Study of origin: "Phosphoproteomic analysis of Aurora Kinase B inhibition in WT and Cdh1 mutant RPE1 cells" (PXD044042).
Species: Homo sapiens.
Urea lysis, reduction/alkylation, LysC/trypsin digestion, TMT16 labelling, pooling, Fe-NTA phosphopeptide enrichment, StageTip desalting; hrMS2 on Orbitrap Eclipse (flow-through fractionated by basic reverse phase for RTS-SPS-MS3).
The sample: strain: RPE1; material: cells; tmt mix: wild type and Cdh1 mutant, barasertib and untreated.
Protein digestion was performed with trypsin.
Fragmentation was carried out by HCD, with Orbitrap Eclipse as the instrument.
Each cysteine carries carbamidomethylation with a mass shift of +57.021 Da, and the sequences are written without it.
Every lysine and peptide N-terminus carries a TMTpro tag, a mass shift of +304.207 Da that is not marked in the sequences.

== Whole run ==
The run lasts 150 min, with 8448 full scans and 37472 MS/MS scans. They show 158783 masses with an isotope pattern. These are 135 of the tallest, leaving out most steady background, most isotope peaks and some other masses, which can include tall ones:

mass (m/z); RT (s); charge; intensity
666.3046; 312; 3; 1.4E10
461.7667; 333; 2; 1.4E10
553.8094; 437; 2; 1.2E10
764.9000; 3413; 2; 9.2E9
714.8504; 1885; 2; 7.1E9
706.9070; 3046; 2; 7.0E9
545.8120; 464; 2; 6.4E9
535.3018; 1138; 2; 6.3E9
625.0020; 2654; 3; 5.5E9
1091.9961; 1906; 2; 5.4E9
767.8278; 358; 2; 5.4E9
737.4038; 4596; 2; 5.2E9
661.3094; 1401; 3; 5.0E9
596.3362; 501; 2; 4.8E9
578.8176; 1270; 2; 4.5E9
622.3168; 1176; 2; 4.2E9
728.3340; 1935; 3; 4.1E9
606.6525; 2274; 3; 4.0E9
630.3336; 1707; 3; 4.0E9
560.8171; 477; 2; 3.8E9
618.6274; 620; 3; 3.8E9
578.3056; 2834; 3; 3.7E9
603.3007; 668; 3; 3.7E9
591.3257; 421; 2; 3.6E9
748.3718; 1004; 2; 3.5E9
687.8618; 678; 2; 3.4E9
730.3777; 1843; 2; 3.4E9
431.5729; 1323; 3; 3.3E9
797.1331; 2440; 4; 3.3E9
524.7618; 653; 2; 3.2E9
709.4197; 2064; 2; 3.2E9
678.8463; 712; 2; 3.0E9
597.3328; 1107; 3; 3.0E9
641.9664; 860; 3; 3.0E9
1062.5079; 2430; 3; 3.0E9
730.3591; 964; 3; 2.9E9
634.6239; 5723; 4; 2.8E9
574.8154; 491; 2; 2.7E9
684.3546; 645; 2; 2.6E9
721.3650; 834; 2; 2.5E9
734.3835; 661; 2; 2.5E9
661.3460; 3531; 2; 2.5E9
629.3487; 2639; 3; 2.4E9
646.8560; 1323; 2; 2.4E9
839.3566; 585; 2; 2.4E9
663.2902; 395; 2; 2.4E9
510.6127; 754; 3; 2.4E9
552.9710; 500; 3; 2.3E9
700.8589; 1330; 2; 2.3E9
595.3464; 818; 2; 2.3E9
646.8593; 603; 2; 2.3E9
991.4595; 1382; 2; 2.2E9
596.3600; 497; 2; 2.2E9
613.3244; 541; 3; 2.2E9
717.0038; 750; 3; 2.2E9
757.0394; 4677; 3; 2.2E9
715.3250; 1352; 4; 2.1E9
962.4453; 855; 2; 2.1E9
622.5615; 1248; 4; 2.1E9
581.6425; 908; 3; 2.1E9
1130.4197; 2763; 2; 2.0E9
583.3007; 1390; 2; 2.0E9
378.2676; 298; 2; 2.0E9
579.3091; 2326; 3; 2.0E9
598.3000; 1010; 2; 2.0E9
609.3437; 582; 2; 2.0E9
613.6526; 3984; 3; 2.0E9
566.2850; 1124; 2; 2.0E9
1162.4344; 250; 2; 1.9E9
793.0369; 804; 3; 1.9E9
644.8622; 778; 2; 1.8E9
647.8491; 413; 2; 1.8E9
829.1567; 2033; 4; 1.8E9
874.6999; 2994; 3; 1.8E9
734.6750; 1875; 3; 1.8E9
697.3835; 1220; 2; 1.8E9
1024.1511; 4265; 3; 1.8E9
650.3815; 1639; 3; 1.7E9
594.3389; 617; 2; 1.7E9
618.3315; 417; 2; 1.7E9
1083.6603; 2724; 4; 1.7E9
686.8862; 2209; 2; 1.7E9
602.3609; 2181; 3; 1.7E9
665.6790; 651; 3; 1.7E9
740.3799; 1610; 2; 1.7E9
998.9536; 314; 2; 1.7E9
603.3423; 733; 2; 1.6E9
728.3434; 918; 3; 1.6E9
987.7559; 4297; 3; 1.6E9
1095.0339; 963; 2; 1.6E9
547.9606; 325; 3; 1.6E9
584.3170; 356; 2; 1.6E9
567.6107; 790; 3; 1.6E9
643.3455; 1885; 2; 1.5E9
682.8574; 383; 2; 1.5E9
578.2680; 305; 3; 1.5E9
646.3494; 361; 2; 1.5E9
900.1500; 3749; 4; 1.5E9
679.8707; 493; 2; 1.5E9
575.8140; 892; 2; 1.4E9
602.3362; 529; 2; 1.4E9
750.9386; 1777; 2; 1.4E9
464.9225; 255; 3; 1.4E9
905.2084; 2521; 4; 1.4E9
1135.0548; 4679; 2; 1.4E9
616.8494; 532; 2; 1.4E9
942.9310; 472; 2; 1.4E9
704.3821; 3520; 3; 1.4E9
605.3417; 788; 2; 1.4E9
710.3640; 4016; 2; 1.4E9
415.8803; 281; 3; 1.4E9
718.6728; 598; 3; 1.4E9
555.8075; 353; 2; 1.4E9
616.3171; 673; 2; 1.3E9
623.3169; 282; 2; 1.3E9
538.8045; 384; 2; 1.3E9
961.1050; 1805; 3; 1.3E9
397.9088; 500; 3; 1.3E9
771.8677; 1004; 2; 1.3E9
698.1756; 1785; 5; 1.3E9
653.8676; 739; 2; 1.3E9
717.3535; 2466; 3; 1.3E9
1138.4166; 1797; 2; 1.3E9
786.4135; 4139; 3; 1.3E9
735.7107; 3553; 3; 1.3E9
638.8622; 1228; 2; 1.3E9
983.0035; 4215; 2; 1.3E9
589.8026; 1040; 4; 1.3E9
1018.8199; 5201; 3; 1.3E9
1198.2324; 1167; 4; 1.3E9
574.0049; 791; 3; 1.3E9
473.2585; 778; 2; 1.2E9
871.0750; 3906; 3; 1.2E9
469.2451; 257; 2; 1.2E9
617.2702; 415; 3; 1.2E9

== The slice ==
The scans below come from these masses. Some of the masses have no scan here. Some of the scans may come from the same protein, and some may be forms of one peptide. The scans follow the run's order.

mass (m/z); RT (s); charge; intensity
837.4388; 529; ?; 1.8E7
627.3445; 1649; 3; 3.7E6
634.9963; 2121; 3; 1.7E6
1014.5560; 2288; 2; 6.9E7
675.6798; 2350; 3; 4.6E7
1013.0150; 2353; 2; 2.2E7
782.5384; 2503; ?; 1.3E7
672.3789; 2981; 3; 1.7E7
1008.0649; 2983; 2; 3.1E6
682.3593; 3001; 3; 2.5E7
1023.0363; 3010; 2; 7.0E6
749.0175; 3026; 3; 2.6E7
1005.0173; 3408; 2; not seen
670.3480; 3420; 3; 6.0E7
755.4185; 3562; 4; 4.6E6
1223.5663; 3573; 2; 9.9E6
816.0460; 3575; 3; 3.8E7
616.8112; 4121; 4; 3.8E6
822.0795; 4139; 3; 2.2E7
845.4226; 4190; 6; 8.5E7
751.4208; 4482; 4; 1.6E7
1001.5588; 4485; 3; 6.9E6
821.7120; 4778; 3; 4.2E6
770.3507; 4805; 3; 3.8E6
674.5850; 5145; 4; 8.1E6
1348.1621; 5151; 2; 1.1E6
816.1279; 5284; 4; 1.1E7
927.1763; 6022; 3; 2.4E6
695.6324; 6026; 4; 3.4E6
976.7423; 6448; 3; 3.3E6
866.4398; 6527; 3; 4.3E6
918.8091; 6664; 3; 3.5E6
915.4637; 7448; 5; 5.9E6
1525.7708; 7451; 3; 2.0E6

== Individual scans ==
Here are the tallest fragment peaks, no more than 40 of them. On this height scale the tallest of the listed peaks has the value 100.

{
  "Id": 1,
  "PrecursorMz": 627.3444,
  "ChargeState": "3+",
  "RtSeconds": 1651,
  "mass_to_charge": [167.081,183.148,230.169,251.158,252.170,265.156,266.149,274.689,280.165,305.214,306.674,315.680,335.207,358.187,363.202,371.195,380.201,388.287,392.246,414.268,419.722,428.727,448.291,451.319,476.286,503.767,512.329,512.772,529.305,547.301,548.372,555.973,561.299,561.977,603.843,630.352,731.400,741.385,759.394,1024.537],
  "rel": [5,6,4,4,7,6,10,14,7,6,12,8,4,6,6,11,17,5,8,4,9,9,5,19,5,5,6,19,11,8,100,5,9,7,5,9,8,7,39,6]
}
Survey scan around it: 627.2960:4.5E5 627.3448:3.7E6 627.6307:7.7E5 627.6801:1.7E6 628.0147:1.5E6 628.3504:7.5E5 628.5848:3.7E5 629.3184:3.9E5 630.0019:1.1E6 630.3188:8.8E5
Assignment: unassigned

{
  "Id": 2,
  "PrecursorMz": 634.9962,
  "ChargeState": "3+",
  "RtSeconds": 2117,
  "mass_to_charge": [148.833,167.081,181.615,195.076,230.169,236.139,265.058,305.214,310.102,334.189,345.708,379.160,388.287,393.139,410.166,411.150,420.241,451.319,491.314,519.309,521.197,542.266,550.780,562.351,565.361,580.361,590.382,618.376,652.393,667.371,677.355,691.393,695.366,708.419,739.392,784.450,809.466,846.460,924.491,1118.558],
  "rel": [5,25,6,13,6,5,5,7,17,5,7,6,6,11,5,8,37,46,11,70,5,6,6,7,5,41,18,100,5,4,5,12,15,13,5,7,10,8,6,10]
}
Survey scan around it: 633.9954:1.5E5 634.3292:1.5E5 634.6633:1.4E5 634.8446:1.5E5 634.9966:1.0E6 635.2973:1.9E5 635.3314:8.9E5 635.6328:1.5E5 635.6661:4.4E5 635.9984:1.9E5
Assignment: DVVPS[+79.9663]PDTQEK
Probability correct: 99%
Protein: Mineralocorticoid receptor (NR3C2, P08235)
Peak labels: 265.06 int PS[+79.9663] | 305.21 tag ion | 345.71 y3-H2O++ | 420.24 b1 | 451.32 y1 | 491.31 a2 | 519.31 b2 | 562.35 y2-H2O | 580.36 y2 | 590.38 a3 | 618.38 b3 | 691.39 y3-NH3 | 708.42 y3 | 784.45 b5-H3PO4 | 809.47 y4 | 924.49 y5

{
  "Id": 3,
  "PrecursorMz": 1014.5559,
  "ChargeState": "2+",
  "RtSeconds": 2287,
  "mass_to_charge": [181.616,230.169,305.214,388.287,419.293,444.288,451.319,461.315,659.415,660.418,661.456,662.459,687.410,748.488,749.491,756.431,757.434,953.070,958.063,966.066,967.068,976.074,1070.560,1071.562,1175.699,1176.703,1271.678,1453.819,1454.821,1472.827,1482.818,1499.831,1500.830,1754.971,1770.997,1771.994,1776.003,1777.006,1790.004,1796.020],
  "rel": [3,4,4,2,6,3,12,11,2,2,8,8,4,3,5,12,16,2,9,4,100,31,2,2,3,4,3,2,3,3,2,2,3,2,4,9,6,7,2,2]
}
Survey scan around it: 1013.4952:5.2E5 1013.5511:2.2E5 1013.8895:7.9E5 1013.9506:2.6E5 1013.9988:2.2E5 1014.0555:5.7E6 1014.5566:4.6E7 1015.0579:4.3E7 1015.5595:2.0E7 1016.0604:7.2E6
Assignment: RPES[+79.9663]PSEISPIK
Probability correct: 80%
Could also be: RPESPS[+79.9663]EISPIK (15%)
The doubt is over which residue is modified.
Protein: Wings apart-like protein homolog (WAPL, Q7Z5K2)
Peak labels, taking the likeliest candidate: 305.21 tag ion | 451.32 y1 | 461.32 b1 | 659.42 a3 | 661.46 y3 | 687.41 b3 | 748.49 y4 | 756.43 b4-H3PO4

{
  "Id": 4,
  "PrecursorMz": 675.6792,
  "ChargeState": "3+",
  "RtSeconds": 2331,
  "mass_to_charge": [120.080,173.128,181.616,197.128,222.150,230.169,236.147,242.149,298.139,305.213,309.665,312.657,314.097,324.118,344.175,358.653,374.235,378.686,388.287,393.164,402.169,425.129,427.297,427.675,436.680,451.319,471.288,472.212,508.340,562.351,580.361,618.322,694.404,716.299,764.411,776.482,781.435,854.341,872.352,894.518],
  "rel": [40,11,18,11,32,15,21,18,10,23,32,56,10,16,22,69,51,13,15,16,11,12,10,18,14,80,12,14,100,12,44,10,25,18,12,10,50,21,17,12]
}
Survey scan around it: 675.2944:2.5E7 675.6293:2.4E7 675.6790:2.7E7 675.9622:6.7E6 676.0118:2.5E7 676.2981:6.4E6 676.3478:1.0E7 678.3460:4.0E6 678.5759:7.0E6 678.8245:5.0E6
Assignment: S[+79.9663]PM[+15.9949]SSLQISNEK
Probability correct: 99%
Protein: Death domain-associated protein 6 (DAXX, Q9UER7)
Peak labels: 305.21 tag ion | 451.32 y1 | 471.29 b2-H3PO4 | 472.21 b1 | 562.35 y2-H2O | 580.36 y2 | 618.32 b3-H3PO4 | 694.40 y3 | 716.30 b3 | 764.41 y4-NH3 | 781.44 y4 | 872.35 b5-H2O | 894.52 y5

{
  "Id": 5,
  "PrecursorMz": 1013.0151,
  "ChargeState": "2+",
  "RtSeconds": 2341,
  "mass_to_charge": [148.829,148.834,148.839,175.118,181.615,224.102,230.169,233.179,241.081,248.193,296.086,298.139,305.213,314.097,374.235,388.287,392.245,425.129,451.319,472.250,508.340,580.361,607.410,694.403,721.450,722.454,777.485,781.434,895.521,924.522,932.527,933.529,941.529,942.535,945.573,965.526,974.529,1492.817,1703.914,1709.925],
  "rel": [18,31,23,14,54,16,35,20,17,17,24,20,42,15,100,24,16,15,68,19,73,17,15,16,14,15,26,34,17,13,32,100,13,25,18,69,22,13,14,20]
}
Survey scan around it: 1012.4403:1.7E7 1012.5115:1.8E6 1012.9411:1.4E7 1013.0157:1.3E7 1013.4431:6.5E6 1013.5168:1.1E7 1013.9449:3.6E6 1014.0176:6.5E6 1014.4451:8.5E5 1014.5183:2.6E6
Assignment: S[+79.9663]PM[+15.9949]SSLQISNEK
Probability correct: 35%
Could also be: SPM[+15.9949]S[+79.9663]SLQISNEK (30%); SPM[+15.9949]SS[+79.9663]LQISNEK (20%)
The doubt is over which residue is modified.
Protein: Death domain-associated protein 6 (DAXX, Q9UER7)
Peak labels, taking the likeliest candidate: 305.21 tag ion | 451.32 y1 | 580.36 y2 | 694.40 y3 | 781.43 y4

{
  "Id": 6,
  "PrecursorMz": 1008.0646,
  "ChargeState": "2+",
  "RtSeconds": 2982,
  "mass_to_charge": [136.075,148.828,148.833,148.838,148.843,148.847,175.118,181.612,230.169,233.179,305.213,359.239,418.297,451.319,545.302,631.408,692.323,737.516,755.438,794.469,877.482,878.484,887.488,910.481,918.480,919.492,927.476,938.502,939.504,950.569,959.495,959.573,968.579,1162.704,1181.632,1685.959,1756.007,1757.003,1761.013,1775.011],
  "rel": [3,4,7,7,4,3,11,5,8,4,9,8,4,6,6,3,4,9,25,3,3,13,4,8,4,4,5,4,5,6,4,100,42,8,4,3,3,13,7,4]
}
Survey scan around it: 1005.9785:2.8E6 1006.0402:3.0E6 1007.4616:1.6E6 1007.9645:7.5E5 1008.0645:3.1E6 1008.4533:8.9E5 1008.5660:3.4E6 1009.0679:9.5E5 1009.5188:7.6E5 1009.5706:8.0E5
Assignment: KLENS[+79.9663]PLGEALR
Probability correct: 99%
Protein: OCIA domain-containing protein 1 (OCIAD1, Q9NX40)
Peak labels: 175.12 y1 | 305.21 tag ion | 359.24 y3 | 545.30 y5 | 737.52 b1 | 755.44 y7 | 938.50 y9-H3PO4 | 1162.70 b5-H3PO4

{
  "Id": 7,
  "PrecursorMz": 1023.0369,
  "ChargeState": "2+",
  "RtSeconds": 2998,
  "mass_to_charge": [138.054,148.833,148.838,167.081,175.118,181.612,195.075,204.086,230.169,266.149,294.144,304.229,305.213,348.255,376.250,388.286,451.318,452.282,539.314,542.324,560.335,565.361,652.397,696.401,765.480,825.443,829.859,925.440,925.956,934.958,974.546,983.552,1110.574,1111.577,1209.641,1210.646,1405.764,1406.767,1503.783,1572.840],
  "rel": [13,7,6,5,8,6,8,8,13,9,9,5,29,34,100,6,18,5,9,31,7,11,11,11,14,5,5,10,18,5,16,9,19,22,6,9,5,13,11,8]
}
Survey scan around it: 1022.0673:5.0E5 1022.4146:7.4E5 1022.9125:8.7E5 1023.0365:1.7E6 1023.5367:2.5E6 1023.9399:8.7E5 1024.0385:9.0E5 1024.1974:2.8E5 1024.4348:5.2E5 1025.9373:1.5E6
Assignment: APS[+79.9663]PVVSPTEMNK
Probability correct: 99%
Protein: SH3 and multiple ankyrin repeat domains protein 2 (SHANK2, Q9UPX8)
Peak labels: 305.21 tag ion | 348.26 a1 | 376.25 b1 | 451.32 y1 | 542.32 b3-H3PO4 | 565.36 y2 | 696.40 y3 | 825.44 y4 | 1110.57 y7 | 1111.58 y7 isotope | 1209.64 y8 | 1405.76 y10

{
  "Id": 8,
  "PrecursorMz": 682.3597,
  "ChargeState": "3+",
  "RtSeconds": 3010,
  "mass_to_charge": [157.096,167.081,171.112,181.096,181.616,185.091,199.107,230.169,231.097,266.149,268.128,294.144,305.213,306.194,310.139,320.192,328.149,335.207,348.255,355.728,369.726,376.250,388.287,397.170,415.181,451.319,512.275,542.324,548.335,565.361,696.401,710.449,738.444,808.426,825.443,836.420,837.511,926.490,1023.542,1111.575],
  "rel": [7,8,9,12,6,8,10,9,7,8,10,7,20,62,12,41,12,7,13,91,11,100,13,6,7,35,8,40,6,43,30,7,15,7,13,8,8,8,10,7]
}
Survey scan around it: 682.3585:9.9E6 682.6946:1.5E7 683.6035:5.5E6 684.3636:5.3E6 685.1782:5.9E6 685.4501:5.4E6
The same neutral mass as scan 7, at another charge and at about the same time. The peaks in common include scan 7's b1, y1, y2, y3 and y4.
Assignment: APS[+79.9663]PVVSPTEMNK
Probability correct: 99%
Protein: SH3 and multiple ankyrin repeat domains protein 2 (SHANK2, Q9UPX8)
Peak labels: 157.10 int SP-CO | 167.08 int SP-H2O | 171.11 int PT-CO | 181.10 int PT-H2O | 185.09 int SP | 199.11 int PT | 231.10 int TE | 305.21 tag ion | 310.14 int PTE-H2O | 328.15 int PTE | 348.26 a1 | 376.25 b1 | 415.18 int SPTE | 451.32 y1 | 512.28 y6++ | 542.32 b3-H3PO4 | 548.34 y2-NH3 | 565.36 y2 | 696.40 y3 | 738.44 b5-H3PO4 | 808.43 a5 | 825.44 y4 | 836.42 b5 | 837.51 b6-H3PO4 | 926.49 y5 | 1023.54 y6

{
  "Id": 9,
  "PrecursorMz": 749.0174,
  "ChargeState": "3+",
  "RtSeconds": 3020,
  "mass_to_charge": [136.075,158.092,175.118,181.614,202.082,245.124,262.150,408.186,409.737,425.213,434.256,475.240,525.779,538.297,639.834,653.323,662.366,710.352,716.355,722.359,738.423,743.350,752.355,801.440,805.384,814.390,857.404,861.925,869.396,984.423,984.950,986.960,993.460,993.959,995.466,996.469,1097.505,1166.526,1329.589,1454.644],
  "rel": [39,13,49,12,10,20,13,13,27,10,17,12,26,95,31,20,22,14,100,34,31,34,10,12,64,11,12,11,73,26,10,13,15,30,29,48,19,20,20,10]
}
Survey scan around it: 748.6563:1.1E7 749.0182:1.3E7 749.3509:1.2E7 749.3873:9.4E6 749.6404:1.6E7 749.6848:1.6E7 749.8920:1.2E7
Assignment: ELDRYS[+79.9663]LDSEDLYSR
Probability correct: 99%
Protein: SH3 and multiple ankyrin repeat domains protein 2 (SHANK2, Q9UPX8)
Peak labels: 136.08 immonium Y | 158.09 y1-NH3 | 175.12 y1 | 245.12 y2-NH3 | 262.15 y2 | 408.19 y3-NH3 | 409.74 b4++ | 425.21 y3 | 434.26 b1 | 525.78 b6-H3PO4++ | 538.30 y4 | 639.83 b8-H3PO4++ | 653.32 y5 | 662.37 b3 | 716.36 precursor-H3PO4+++ | 801.44 b4-NH3 | 805.38 b11-H3PO4++ | 857.40 y14-H3PO4++ | 861.93 b12-H3PO4++ | 869.40 y7 | 984.42 y8 | 1097.51 y9 | 1166.53 y10-H3PO4 | 1329.59 y11-H3PO4

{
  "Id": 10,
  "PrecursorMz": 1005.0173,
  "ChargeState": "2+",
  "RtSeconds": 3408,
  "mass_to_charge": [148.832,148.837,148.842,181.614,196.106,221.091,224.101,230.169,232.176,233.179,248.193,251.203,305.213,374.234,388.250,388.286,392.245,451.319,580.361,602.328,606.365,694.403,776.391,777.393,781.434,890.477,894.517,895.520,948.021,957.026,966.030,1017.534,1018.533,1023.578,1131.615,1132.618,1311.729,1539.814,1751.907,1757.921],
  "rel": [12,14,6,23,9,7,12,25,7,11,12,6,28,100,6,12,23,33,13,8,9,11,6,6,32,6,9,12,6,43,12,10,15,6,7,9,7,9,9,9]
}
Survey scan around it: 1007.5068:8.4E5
Against scan 4, the neutral mass is about 16.00 Da lighter. The peaks in common include scan 4's y1, y2, y3, y4 and y5.
Assignment: S[+79.9663]PMSSLQISNEK
Probability correct: 80%
Could also be: SPMS[+79.9663]SLQISNEK (10%); SPMSS[+79.9663]LQISNEK (10%)
The doubt is over which residue is modified.
Protein: Death domain-associated protein 6 (DAXX, Q9UER7)
Peak labels, taking the likeliest candidate: 305.21 tag ion | 451.32 y1 | 580.36 y2 | 602.33 b3-H3PO4 | 694.40 y3 | 776.39 b5-H3PO4 | 777.39 b5-H3PO4 isotope | 781.43 y4 | 894.52 y5 | 1017.53 b7-H3PO4

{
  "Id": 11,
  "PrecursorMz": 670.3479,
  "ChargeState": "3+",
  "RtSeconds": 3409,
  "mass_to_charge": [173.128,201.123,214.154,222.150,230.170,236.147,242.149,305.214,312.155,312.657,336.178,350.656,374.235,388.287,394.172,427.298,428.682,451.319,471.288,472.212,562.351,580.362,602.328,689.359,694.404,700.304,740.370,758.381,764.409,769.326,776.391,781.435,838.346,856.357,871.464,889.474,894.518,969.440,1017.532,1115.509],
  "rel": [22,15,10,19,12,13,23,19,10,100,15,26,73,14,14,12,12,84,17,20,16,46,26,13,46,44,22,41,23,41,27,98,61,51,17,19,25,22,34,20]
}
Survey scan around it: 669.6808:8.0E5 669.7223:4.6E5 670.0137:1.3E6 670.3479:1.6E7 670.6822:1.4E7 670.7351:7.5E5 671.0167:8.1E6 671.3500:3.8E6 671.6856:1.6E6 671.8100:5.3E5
Relative to scan 4, the neutral mass is about 15.99 Da lighter. Recurring here: that scan's b1, y1, y2, y3, y4 and y5. Moved by the same mass: scan 4's b3 to 700.30.
Assignment: S[+79.9663]PMSSLQISNEK
Probability correct: 99%
Protein: Death domain-associated protein 6 (DAXX, Q9UER7)
Peak labels: 173.13 int SL-CO | 201.12 int SL | 214.15 int LQ-CO | 242.15 int LQ | 305.21 tag ion | 451.32 y1 | 471.29 b2-H3PO4 | 472.21 b1 | 562.35 y2-H2O | 580.36 y2 | 602.33 b3-H3PO4 | 689.36 b4-H3PO4 | 694.40 y3 | 700.30 b3 | 764.41 y4-NH3 | 769.33 b4-H2O | 776.39 b5-H3PO4 | 781.44 y4 | 856.36 b5-H2O | 889.47 b6-H3PO4 | 894.52 y5 | 969.44 b6-H2O | 1017.53 b7-H3PO4 | 1115.51 b7

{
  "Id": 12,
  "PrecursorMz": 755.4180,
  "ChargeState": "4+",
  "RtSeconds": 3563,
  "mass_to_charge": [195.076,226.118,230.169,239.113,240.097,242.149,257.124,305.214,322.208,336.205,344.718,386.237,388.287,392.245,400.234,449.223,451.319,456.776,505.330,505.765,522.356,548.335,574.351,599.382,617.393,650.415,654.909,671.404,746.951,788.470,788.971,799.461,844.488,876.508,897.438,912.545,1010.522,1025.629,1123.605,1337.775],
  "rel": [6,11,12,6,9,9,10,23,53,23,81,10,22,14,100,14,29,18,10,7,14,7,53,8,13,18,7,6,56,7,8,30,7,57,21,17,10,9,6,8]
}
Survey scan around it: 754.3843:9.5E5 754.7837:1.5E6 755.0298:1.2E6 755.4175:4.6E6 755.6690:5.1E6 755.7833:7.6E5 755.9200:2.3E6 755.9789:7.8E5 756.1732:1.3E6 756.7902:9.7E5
Assignment: SLS[+79.9663]PQLLQQM[+15.9949]PSKPEGAAK
Probability correct: 99%
Protein: SH3 and multiple ankyrin repeat domains protein 2 (SHANK2, Q9UPX8)
Peak labels: 226.12 int PQ | 242.15 int QL | 257.12 int QQ | 305.21 tag ion | 392.25 b1 | 451.32 y1 | 505.33 b2 | 522.36 y2 | 574.35 b3-H3PO4 | 599.38 int PSK-H2O | 617.39 int PSK | 650.42 y4 | 654.91 y7++ | 671.40 b4-H3PO4 | 746.95 y9++ | 799.46 b5-H3PO4 | 876.51 y6 | 897.44 b5 | 912.55 b6-H3PO4 | 1010.52 b6 | 1025.63 b7-H3PO4 | 1123.61 b7

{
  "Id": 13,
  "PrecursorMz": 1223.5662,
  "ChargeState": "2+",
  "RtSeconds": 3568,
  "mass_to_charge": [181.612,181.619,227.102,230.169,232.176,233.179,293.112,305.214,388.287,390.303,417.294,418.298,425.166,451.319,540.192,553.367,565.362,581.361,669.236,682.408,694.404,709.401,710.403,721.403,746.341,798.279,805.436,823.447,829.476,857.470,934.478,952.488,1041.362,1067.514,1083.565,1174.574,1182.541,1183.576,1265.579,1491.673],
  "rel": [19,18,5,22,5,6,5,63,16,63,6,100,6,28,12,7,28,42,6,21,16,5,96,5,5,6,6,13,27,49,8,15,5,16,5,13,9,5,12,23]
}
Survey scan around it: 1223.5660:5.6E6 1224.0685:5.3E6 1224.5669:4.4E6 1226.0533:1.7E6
Assignment: IYEFPET[+79.9663]DDEEENK
Probability correct: 99%
Protein: Septin-7 (SEPTIN7, Q16181)
Peak labels: 227.10 int PE | 293.11 int YE | 305.21 tag ion | 390.30 a1 | 418.30 b1 | 451.32 y1 | 553.37 a2 | 565.36 y2 | 581.36 b2 | 682.41 a3 | 694.40 y3 | 710.40 b3 | 746.34 y10-H3PO4++ | 805.44 y4-H2O | 823.45 y4 | 829.48 a4 | 857.47 b4 | 934.48 y5-H2O | 952.49 y5 | 1067.51 y6 | 1083.57 b6 | 1174.57 precursor-H3PO4++ | 1182.54 y7 | 1265.58 y8-H3PO4 | 1491.67 y10-H3PO4

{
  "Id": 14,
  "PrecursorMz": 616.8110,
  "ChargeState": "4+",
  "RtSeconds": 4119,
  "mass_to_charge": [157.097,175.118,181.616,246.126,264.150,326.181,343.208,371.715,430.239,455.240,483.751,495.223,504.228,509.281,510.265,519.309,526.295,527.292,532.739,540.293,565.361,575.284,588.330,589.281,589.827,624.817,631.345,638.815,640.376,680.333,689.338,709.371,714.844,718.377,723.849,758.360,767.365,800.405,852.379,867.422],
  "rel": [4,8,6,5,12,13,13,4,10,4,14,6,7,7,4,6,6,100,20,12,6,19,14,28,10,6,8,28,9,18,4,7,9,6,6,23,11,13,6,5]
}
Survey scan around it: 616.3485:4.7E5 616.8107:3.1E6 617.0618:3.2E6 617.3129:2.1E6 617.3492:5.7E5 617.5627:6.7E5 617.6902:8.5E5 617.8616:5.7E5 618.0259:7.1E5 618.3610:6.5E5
Assignment: VDS[+79.9663]PSHGLVTSSLCIPSPAR
Probability correct: 98%
Protein: Death domain-associated protein 6 (DAXX, Q9UER7)
Peak labels: 175.12 y1 | 264.15 y5++ | 326.18 y3-NH3 | 343.21 y3 | 430.24 y4 | 455.24 b6-H3PO4++ | 483.75 b7-H3PO4++ | 495.22 b6-H2O++ | 504.23 b6++ | 509.28 y5-H2O | 510.27 y5-NH3 | 519.31 b2 | 527.29 y5 | 532.74 b7++ | 540.29 b8-H3PO4++ | 588.33 b3-H3PO4 | 589.28 b8++ | 589.83 b9-H3PO4++ | 638.82 b9++ | 640.38 y6 | 680.33 b10-H2O++ | 689.34 b10++ | 723.85 b11-H2O++ | 767.37 b12-H2O++ | 800.41 y7 | 852.38 b5-H2O

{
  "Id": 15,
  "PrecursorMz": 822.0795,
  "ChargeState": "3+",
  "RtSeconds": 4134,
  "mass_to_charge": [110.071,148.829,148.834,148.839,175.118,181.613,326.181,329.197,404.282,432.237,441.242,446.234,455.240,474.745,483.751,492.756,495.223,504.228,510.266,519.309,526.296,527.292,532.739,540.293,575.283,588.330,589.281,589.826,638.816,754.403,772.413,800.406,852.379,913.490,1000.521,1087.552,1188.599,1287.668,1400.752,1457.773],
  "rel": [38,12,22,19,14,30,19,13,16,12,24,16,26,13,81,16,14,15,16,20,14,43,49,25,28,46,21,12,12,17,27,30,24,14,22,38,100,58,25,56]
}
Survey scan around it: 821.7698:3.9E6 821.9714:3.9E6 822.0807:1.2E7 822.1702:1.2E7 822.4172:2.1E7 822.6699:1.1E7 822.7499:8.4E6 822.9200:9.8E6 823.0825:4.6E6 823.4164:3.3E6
The same neutral mass as scan 14, in a different charge state and at about the same time. The peaks in common include scan 14's b2, b6++, b7++, b8++, b9++, y1, y5 and y7.
Assignment: VDS[+79.9663]PSHGLVTSSLCIPSPAR
Probability correct: 99%
Protein: Death domain-associated protein 6 (DAXX, Q9UER7)
Peak labels: 110.07 immonium H | 175.12 y1 | 326.18 y3-NH3 | 404.28 b1 | 455.24 b6-H3PO4++ | 483.75 b7-H3PO4++ | 495.22 b6-H2O++ | 504.23 b6++ | 510.27 y5-NH3 | 519.31 b2 | 527.29 y5 | 532.74 b7++ | 540.29 b8-H3PO4++ | 588.33 b3-H3PO4 | 589.28 b8++ | 589.83 b9-H3PO4++ | 638.82 b9++ | 772.41 b5-H3PO4 | 800.41 y7 | 852.38 b5-H2O | 913.49 y8 | 1000.52 y9 | 1087.55 y10 | 1188.60 y11 | 1287.67 y12 | 1400.75 y13 | 1457.77 y14

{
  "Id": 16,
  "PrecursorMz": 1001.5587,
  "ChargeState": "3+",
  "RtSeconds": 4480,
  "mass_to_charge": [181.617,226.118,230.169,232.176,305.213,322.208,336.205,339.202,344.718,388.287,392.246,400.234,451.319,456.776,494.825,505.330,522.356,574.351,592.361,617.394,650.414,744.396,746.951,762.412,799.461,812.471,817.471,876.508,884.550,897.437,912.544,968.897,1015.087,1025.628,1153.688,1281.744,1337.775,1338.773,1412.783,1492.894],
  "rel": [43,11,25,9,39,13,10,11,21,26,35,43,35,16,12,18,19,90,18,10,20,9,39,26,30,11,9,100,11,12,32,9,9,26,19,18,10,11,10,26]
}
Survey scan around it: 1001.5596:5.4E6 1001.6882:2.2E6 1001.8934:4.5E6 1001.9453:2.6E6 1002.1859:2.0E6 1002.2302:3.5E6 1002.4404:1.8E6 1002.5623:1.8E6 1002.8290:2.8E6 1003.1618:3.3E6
Against scan 12, this peptide measures about 15.99 Da lighter. The peaks in common include that scan's b1, b2, b5, y1, y2, y4, y6 and y9++.
Assignment: SLS[+79.9663]PQLLQQMPSKPEGAAK
Probability correct: 99%
Protein: SH3 and multiple ankyrin repeat domains protein 2 (SHANK2, Q9UPX8)
Peak labels: 226.12 int PQ | 305.21 tag ion | 339.20 int PQL | 392.25 b1 | 451.32 y1 | 505.33 b2 | 522.36 y2 | 574.35 b3-H3PO4 | 617.39 int PSK | 650.41 y4 | 746.95 y9++ | 799.46 b5-H3PO4 | 812.47 y10++ | 876.51 y6 | 897.44 b5 | 912.54 b6-H3PO4 | 968.90 precursor-H3PO4+++ | 1015.09 b13-H3PO4++ | 1025.63 b7-H3PO4 | 1153.69 b8-H3PO4 | 1281.74 b9-H3PO4 | 1412.78 b10-H3PO4 | 1492.89 y9

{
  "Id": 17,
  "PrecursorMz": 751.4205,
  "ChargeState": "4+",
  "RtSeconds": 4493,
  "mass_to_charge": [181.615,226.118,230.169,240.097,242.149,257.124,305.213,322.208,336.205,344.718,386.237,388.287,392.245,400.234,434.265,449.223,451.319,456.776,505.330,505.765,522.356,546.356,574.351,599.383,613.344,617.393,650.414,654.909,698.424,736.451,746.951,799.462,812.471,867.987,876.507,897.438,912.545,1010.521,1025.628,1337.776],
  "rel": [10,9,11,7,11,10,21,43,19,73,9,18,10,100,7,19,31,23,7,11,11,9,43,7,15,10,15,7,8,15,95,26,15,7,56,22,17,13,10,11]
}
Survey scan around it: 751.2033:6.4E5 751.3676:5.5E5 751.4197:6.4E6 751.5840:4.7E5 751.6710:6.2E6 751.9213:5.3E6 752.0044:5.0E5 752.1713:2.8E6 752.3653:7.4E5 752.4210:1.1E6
The same neutral mass as scan 16, at another charge and at about the same time. Shared peaks include that scan's b2, b5, y1, y2, y4, y6, y9++ and y10++.
Assignment: SLS[+79.9663]PQLLQQMPSKPEGAAK
Probability correct: 99%
Protein: SH3 and multiple ankyrin repeat domains protein 2 (SHANK2, Q9UPX8)
Peak labels: 226.12 int PQ | 242.15 int QL | 257.12 int QQ | 305.21 tag ion | 392.25 b1 | 451.32 y1 | 505.33 b2 | 522.36 y2 | 574.35 b3-H3PO4 | 599.38 int PSK-H2O | 617.39 int PSK | 650.41 y4 | 654.91 y7++ | 698.42 y8++ | 746.95 y9++ | 799.46 b5-H3PO4 | 812.47 y10++ | 867.99 y11-NH3++ | 876.51 y6 | 897.44 b5 | 912.55 b6-H3PO4 | 1010.52 b6 | 1025.63 b7-H3PO4

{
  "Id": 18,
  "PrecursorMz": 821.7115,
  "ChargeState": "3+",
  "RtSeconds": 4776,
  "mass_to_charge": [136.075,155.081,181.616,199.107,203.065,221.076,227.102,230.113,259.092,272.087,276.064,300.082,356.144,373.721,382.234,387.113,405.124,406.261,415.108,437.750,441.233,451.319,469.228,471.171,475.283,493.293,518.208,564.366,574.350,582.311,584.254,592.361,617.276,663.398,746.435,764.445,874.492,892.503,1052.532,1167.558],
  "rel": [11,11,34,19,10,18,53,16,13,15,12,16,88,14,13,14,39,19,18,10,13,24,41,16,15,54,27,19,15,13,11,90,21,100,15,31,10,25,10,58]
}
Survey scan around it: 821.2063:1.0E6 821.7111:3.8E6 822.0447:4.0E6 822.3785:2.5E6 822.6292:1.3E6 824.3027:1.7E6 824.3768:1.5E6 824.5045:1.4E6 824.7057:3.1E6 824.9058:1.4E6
Assignment: TSVATQCDPEEIIVLS[+79.9663]DSD
Probability correct: 85%
Could also be: TSVATQCDPEEIIVLSDS[+79.9663]D (15%)
The doubt is over which residue is modified.
Protein: Death domain-associated protein 6 (DAXX, Q9UER7)
Peak labels, taking the likeliest candidate: 199.11 int PE-CO | 203.07 y2-H2O | 221.08 y2 | 227.10 int PE | 230.11 int TQ | 259.09 int EE | 276.06 int CD | 356.14 int PEE | 405.12 y4-H3PO4 | 406.26 b1 | 469.23 int PEEI | 471.17 int DPEE | 475.28 b2-H2O | 493.29 b2 | 518.21 y5-H3PO4 | 564.37 a3 | 574.35 b3-H2O | 582.31 int PEEII | 592.36 b3 | 617.28 y6-H3PO4 | 663.40 b4 | 746.44 b5-H2O | 764.45 b5 | 874.49 b6-H2O | 892.50 b6 | 1052.53 b7 | 1167.56 b8

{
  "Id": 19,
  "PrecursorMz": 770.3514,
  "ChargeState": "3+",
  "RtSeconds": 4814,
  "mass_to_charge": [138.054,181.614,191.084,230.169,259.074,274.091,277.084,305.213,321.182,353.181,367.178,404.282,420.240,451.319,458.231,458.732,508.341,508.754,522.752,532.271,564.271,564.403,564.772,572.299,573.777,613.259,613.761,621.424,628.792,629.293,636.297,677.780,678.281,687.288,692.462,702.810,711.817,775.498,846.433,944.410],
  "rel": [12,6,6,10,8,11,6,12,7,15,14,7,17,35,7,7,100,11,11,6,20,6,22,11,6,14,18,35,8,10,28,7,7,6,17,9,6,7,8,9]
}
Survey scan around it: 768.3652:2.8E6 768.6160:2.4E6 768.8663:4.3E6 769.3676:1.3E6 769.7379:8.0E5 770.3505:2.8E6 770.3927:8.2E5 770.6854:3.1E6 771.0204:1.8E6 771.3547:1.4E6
Assignment: no reliable match

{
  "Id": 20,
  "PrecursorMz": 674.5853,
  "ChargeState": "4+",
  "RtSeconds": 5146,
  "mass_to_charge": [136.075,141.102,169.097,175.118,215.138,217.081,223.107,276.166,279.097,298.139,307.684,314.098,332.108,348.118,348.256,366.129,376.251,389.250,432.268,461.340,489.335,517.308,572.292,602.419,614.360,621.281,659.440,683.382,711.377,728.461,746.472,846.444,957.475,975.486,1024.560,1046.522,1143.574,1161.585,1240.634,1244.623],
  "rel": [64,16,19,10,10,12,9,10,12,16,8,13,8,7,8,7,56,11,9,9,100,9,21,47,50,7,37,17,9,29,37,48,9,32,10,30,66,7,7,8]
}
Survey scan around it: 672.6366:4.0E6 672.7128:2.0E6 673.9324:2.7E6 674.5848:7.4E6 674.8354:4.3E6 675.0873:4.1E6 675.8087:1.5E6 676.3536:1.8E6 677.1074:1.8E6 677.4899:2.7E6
Assignment: AILGSYDSELTPAEYS[+79.9663]PQLTR
Probability correct: 99%
Protein: Mitotic spindle assembly checkpoint protein MAD1 (MAD1L1, Q9Y6D9)
Peak labels: 136.08 immonium Y | 141.10 int PA-CO | 169.10 int PA | 175.12 y1 | 215.14 int LT | 217.08 int SE | 276.17 y2 | 279.10 int YD | 298.14 int PAE | 307.68 y5++ | 314.10 int DSE-H2O | 332.11 int DSE | 348.12 int SYD-H2O | 348.26 a1 | 366.13 int SYD | 376.25 b1 | 389.25 y3 | 461.34 a2 | 489.34 b2 | 517.31 y4 | 572.29 y10-H3PO4++ | 602.42 b3 | 614.36 y5 | 621.28 y10++ | 659.44 b4 | 683.38 y6-H3PO4 | 728.46 b5-H2O | 746.47 b5 | 846.44 y7-H3PO4 | 975.49 y8-H3PO4 | 1024.56 b7 | 1046.52 y9-H3PO4 | 1143.57 y10-H3PO4 | 1240.63 b9 | 1244.62 y11-H3PO4

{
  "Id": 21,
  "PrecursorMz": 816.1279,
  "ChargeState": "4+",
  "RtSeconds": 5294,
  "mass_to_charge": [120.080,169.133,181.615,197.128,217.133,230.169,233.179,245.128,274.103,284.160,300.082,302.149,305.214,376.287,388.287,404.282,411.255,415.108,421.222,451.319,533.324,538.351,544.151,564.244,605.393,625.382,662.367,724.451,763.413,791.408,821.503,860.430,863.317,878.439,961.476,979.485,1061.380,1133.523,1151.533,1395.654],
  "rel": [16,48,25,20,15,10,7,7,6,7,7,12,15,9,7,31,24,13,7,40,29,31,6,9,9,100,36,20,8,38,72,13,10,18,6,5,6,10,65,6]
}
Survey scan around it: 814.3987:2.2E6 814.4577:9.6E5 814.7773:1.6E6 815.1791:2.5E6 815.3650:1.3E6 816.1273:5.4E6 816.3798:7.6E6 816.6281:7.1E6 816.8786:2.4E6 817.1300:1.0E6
Assignment: VEEESTGDPFGFDS[+79.9663]DDESLPVSSK
Probability correct: 50%
Could also be: VEEESTGDPFGFDSDDES[+79.9663]LPVSSK (50%)
The doubt is over which residue is modified.
Protein: Wings apart-like protein homolog (WAPL, Q7Z5K2)
Peak labels, taking the likeliest candidate: 120.08 immonium F | 169.13 int PV-CO | 197.13 int PV | 217.13 int PF-CO | 245.13 int PF | 274.10 int TGD | 284.16 int PVS | 302.15 int PFG | 305.21 tag ion | 376.29 a1 | 404.28 b1 | 411.26 y5++ | 451.32 y1 | 533.32 b2 | 538.35 y2 | 564.24 int PFGFD | 625.38 y3 | 662.37 b3 | 724.45 y4 | 763.41 a4 | 791.41 b4 | 821.50 y5 | 860.43 b5-H2O | 878.44 b5 | 961.48 b6-H2O | 979.49 b6 | 1133.52 b8-H2O | 1151.53 b8 | 1395.65 b10

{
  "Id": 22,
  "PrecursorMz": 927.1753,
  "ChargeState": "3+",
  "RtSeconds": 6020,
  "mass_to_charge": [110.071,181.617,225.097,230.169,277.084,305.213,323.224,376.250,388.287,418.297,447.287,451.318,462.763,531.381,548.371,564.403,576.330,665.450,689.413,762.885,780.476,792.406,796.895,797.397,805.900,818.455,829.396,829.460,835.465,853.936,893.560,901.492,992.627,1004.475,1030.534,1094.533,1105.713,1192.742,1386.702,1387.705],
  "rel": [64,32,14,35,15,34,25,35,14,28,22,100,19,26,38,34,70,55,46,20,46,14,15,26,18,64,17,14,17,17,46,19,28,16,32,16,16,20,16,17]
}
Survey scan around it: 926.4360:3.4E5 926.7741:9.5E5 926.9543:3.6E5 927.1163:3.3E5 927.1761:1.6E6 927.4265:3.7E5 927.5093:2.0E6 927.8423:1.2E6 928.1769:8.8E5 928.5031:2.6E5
Assignment: AAELEM[+15.9949]ELNEHSLVIDTLK
Probability correct: 99%
Protein: Prefoldin subunit 2 (PFDN2, Q9UHV9)
Peak labels: 110.07 immonium H | 225.10 int HS | 277.08 int EM[+15.9949] | 305.21 tag ion | 376.25 b1 | 447.29 b2 | 451.32 y1 | 564.40 y2 | 576.33 b3 | 665.45 y3 | 689.41 b4 | 780.48 y4 | 818.46 b5 | 893.56 y5 | 901.49 b6-CH4SO | 992.63 y6 | 1030.53 b7-CH4SO | 1094.53 b7 | 1105.71 y7 | 1192.74 y8 | 1386.70 b10-CH4SO | 1387.71 b10-CH4SO isotope

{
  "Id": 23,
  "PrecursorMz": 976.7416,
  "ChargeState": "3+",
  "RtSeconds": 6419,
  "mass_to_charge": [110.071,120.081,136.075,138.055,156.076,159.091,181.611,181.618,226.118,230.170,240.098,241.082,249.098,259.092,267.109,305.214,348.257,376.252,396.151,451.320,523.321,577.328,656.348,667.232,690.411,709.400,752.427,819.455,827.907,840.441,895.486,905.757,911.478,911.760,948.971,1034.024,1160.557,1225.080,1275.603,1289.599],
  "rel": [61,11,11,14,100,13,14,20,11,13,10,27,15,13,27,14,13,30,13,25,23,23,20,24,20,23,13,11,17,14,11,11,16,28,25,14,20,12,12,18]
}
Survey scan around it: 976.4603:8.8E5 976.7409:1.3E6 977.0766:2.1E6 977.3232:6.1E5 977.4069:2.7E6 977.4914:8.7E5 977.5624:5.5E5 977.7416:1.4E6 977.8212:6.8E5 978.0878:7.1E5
Assignment: AFWMAIGGDRDEIEGLS[+79.9663]S[+79.9663]DEEH
Probability correct: 90%
Protein: Alpha- and gamma-adaptin-binding protein p34 (AAGAB, Q6PD74)
Peak labels: 110.07 immonium H | 120.08 immonium F | 156.08 y1 | 159.09 immonium W | 241.08 int EE-H2O | 259.09 int EE | 267.11 y2-H2O | 305.21 tag ion | 348.26 a1 | 376.25 b1 | 396.15 y3-H2O | 523.32 b2 | 709.40 b3 | 840.44 b4 | 911.48 b5

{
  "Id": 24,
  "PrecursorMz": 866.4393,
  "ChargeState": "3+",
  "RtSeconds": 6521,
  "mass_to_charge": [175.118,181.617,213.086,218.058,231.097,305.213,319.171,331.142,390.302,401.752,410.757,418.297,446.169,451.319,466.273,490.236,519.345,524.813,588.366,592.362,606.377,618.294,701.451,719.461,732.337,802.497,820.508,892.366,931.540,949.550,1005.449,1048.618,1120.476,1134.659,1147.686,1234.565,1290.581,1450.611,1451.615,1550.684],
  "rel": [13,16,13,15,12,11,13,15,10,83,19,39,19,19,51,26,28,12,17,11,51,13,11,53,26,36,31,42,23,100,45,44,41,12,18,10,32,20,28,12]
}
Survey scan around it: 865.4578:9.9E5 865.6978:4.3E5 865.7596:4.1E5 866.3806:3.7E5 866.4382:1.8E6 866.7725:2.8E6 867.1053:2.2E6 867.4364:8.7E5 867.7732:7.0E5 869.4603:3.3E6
Assignment: ITSLTEVVCGLDLCNQGNSGR
Probability correct: 99%
Protein: Urokinase plasminogen activator surface receptor (PLAUR, Q03405)
Peak labels: 175.12 y1 | 213.09 int TE-H2O | 218.06 int CG | 231.10 int TE | 305.21 tag ion | 319.17 y3 | 331.14 int CGL | 390.30 a1 | 418.30 b1 | 446.17 int CGLD | 490.24 y5 | 519.35 b2 | 588.37 b3-H2O | 606.38 b3 | 618.29 y6 | 701.45 b4-H2O | 719.46 b4 | 732.34 y7 | 802.50 b5-H2O | 820.51 b5 | 892.37 y8 | 931.54 b6-H2O | 949.55 b6 | 1005.45 y9 | 1048.62 b7 | 1120.48 y10 | 1147.69 b8 | 1290.58 y12 | 1450.61 y13 | 1451.62 y13 isotope

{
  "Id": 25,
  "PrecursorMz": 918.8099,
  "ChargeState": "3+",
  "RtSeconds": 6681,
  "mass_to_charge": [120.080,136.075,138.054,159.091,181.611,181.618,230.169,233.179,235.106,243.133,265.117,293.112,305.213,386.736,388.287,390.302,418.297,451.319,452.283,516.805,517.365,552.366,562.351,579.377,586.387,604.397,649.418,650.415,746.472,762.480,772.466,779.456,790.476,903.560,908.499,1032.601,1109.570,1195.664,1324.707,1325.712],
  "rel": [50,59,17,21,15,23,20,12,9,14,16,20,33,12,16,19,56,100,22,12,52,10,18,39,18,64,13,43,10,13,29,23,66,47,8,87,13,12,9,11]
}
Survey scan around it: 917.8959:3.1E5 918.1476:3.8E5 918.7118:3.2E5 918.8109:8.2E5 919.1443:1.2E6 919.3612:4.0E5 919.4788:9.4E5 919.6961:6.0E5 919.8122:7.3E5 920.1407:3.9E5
Assignment: IVSWLEYESSFSNEEAQK
Probability correct: 99%
Protein: Peptidyl-prolyl cis-trans isomerase FKBP4 (FKBP4, Q02790)
Peak labels: 120.08 immonium F | 136.08 immonium Y | 159.09 immonium W | 235.11 int SF | 243.13 int LE | 265.12 int EY-CO | 293.11 int EY | 305.21 tag ion | 390.30 a1 | 418.30 b1 | 451.32 y1 | 517.37 b2 | 562.35 y2-NH3 | 579.38 y2 | 586.39 b3-H2O | 604.40 b3 | 650.42 y3 | 762.48 a4 | 772.47 b4-H2O | 779.46 y4 | 790.48 b4 | 903.56 b5 | 908.50 y5 | 1032.60 b6 | 1109.57 y7 | 1195.66 b7 | 1324.71 b8 | 1325.71 b8 isotope

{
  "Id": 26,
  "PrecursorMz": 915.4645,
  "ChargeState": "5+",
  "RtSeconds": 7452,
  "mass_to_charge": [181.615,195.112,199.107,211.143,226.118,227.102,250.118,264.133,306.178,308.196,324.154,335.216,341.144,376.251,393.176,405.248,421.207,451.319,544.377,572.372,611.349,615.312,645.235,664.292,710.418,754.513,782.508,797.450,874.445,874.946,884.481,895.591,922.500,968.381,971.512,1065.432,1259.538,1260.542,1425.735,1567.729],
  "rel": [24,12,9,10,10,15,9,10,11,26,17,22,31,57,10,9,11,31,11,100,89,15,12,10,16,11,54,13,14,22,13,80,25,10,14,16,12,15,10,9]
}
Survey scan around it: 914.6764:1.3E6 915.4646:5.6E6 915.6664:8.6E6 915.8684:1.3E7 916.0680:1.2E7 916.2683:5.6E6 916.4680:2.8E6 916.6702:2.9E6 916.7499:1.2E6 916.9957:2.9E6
Assignment: APVPLLPPLPPPPPEPESSEDPTS[+79.9663]PPEPQDLSSSVCK
Probability correct: 50%
Could also be: APVPLLPPLPPPPPEPES[+79.9663]SEDPTSPPEPQDLSSSVCK (15%); APVPLLPPLPPPPPEPESS[+79.9663]EDPTSPPEPQDLSSSVCK (15%); APVPLLPPLPPPPPEPESSEDPT[+79.9663]SPPEPQDLSSSVCK (5%)
The doubt is over which residue is modified.
Protein: Methyl-CpG-binding protein 2 (MECP2, P51608)
Peak labels, taking the likeliest candidate: 195.11 int PP | 199.11 int PT | 211.14 int PL | 226.12 int PQ | 227.10 int PE | 306.18 y2++ | 308.20 int LPP | 324.15 int PPE | 341.14 int PQD | 376.25 b1 | 405.25 int PPLP | 421.21 int PPPE | 451.32 y1 | 544.38 a3 | 572.37 b3 | 611.35 y2 | 615.31 int PPPPPE | 645.24 int PESSED | 664.29 int PPEPQD | 710.42 y3 | 754.51 a5 | 782.51 b5 | 797.45 y4 | 874.45 y13++ | 874.95 y13++ isotope | 884.48 y5 | 895.59 b6 | 971.51 y6

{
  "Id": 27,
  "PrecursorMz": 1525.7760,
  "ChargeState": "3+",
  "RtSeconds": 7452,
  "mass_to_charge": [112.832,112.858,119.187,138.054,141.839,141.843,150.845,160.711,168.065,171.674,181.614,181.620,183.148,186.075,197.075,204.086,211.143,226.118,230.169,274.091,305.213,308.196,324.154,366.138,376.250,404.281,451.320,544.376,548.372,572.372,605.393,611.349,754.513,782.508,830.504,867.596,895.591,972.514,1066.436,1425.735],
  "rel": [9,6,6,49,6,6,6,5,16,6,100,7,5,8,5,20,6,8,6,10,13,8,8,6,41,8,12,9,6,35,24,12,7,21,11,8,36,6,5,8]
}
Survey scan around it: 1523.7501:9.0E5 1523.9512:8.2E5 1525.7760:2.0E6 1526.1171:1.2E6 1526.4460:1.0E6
Assignment: APVPLLPPLPPPPPEPESSEDPTSPPEPQDLSSS[+79.9663]VCK at M+2
Probability correct: 20%
Could also be: APVPLLPPLPPPPPEPESSEDPTSPPEPQDLSS[+79.9663]SVCK at M+2 (20%); APVPLLPPLPPPPPEPESSEDPTSPPEPQDLS[+79.9663]SSVCK at M+2 (10%)
The doubt is over which residue is modified.
Protein: Methyl-CpG-binding protein 2 (MECP2, P51608), if the peptide is right
Peak labels, taking the likeliest candidate: 305.21 tag ion | 308.20 int LPP | 324.15 int PPE | 376.25 b1 | 451.32 y1 | 544.38 a3 | 572.37 b3 | 611.35 y2 | 754.51 a5 | 782.51 b5 | 867.60 a6 | 895.59 b6

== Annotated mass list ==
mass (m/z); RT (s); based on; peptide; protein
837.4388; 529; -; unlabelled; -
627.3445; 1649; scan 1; unlabelled; -
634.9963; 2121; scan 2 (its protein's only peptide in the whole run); DVVPS[+79.9663]PDTQEK; NR3C2 (rests on one peptide)
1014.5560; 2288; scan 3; RPES[+79.9663]PSEISPIK (site uncertain); WAPL
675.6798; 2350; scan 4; S[+79.9663]PM[+15.9949]SSLQISNEK; DAXX
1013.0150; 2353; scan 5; S[+79.9663]PM[+15.9949]SSLQISNEK (site uncertain); DAXX
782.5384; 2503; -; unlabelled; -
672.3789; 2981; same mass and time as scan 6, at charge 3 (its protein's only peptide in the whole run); KLENS[+79.9663]PLGEALR; OCIAD1 (rests on one peptide)
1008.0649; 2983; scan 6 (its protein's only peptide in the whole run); KLENS[+79.9663]PLGEALR; OCIAD1 (rests on one peptide)
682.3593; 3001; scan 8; APS[+79.9663]PVVSPTEMNK; SHANK2
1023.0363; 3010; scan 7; APS[+79.9663]PVVSPTEMNK; SHANK2
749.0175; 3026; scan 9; ELDRYS[+79.9663]LDSEDLYSR; SHANK2
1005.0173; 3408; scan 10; S[+79.9663]PMSSLQISNEK (site uncertain); DAXX
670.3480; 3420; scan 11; S[+79.9663]PMSSLQISNEK; DAXX
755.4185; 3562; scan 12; SLS[+79.9663]PQLLQQM[+15.9949]PSKPEGAAK; SHANK2
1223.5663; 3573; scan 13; IYEFPET[+79.9663]DDEEENK; SEPTIN7
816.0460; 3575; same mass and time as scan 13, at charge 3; IYEFPET[+79.9663]DDEEENK; SEPTIN7
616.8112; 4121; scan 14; VDS[+79.9663]PSHGLVTSSLCIPSPAR; DAXX
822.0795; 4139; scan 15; VDS[+79.9663]PSHGLVTSSLCIPSPAR; DAXX
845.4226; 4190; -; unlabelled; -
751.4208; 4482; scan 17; SLS[+79.9663]PQLLQQMPSKPEGAAK; SHANK2
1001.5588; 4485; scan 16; SLS[+79.9663]PQLLQQMPSKPEGAAK; SHANK2
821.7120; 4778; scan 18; TSVATQCDPEEIIVLS[+79.9663]DSD (site uncertain); DAXX
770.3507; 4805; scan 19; unlabelled; -
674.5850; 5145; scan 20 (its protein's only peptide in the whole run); AILGSYDSELTPAEYS[+79.9663]PQLTR; MAD1L1 (rests on one peptide)
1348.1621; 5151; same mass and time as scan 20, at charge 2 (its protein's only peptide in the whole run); AILGSYDSELTPAEYS[+79.9663]PQLTR; MAD1L1 (rests on one peptide)
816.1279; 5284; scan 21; VEEESTGDPFGFDS[+79.9663]DDESLPVSSK (site uncertain); WAPL
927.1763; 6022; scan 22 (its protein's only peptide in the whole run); AAELEM[+15.9949]ELNEHSLVIDTLK; PFDN2 (rests on one peptide)
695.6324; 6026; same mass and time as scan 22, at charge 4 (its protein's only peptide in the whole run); AAELEM[+15.9949]ELNEHSLVIDTLK; PFDN2 (rests on one peptide)
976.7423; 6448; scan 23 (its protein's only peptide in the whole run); AFWMAIGGDRDEIEGLS[+79.9663]S[+79.9663]DEEH; AAGAB (rests on one peptide)
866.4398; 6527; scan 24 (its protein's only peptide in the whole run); ITSLTEVVCGLDLCNQGNSGR; PLAUR (rests on one peptide)
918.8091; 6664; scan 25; IVSWLEYESSFSNEEAQK; FKBP4
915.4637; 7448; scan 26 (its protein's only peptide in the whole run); APVPLLPPLPPPPPEPESSEDPTS[+79.9663]PPEPQDLSSSVCK (site uncertain); MECP2 (rests on one peptide)
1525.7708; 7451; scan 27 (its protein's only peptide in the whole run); APVPLLPPLPPPPPEPESSEDPTSPPEPQDLSSS[+79.9663]VCK at M+2 (only a guess); MECP2, if the peptide is right (rests on one peptide)

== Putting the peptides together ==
- Scans 3 and 21: 2 peptides of Wings apart-like protein homolog (WAPL, Q7Z5K2). These scans cover residues 64-87 and 218-229 of its 1190 residues.
- Scans 4, 5, 10, 11, 14, 15 and 18: 3 peptides of Death domain-associated protein 6 (DAXX, Q9UER7). These scans cover residues 495-506, 686-705 and 722-740 of its 740 residues.
- Scans 7, 8, 9, 12, 16 and 17: 3 peptides of SH3 and multiple ankyrin repeat domains protein 2 (SHANK2, Q9UPX8). These scans cover residues 444-462, 955-969 and 1707-1719 of its 1849 residues.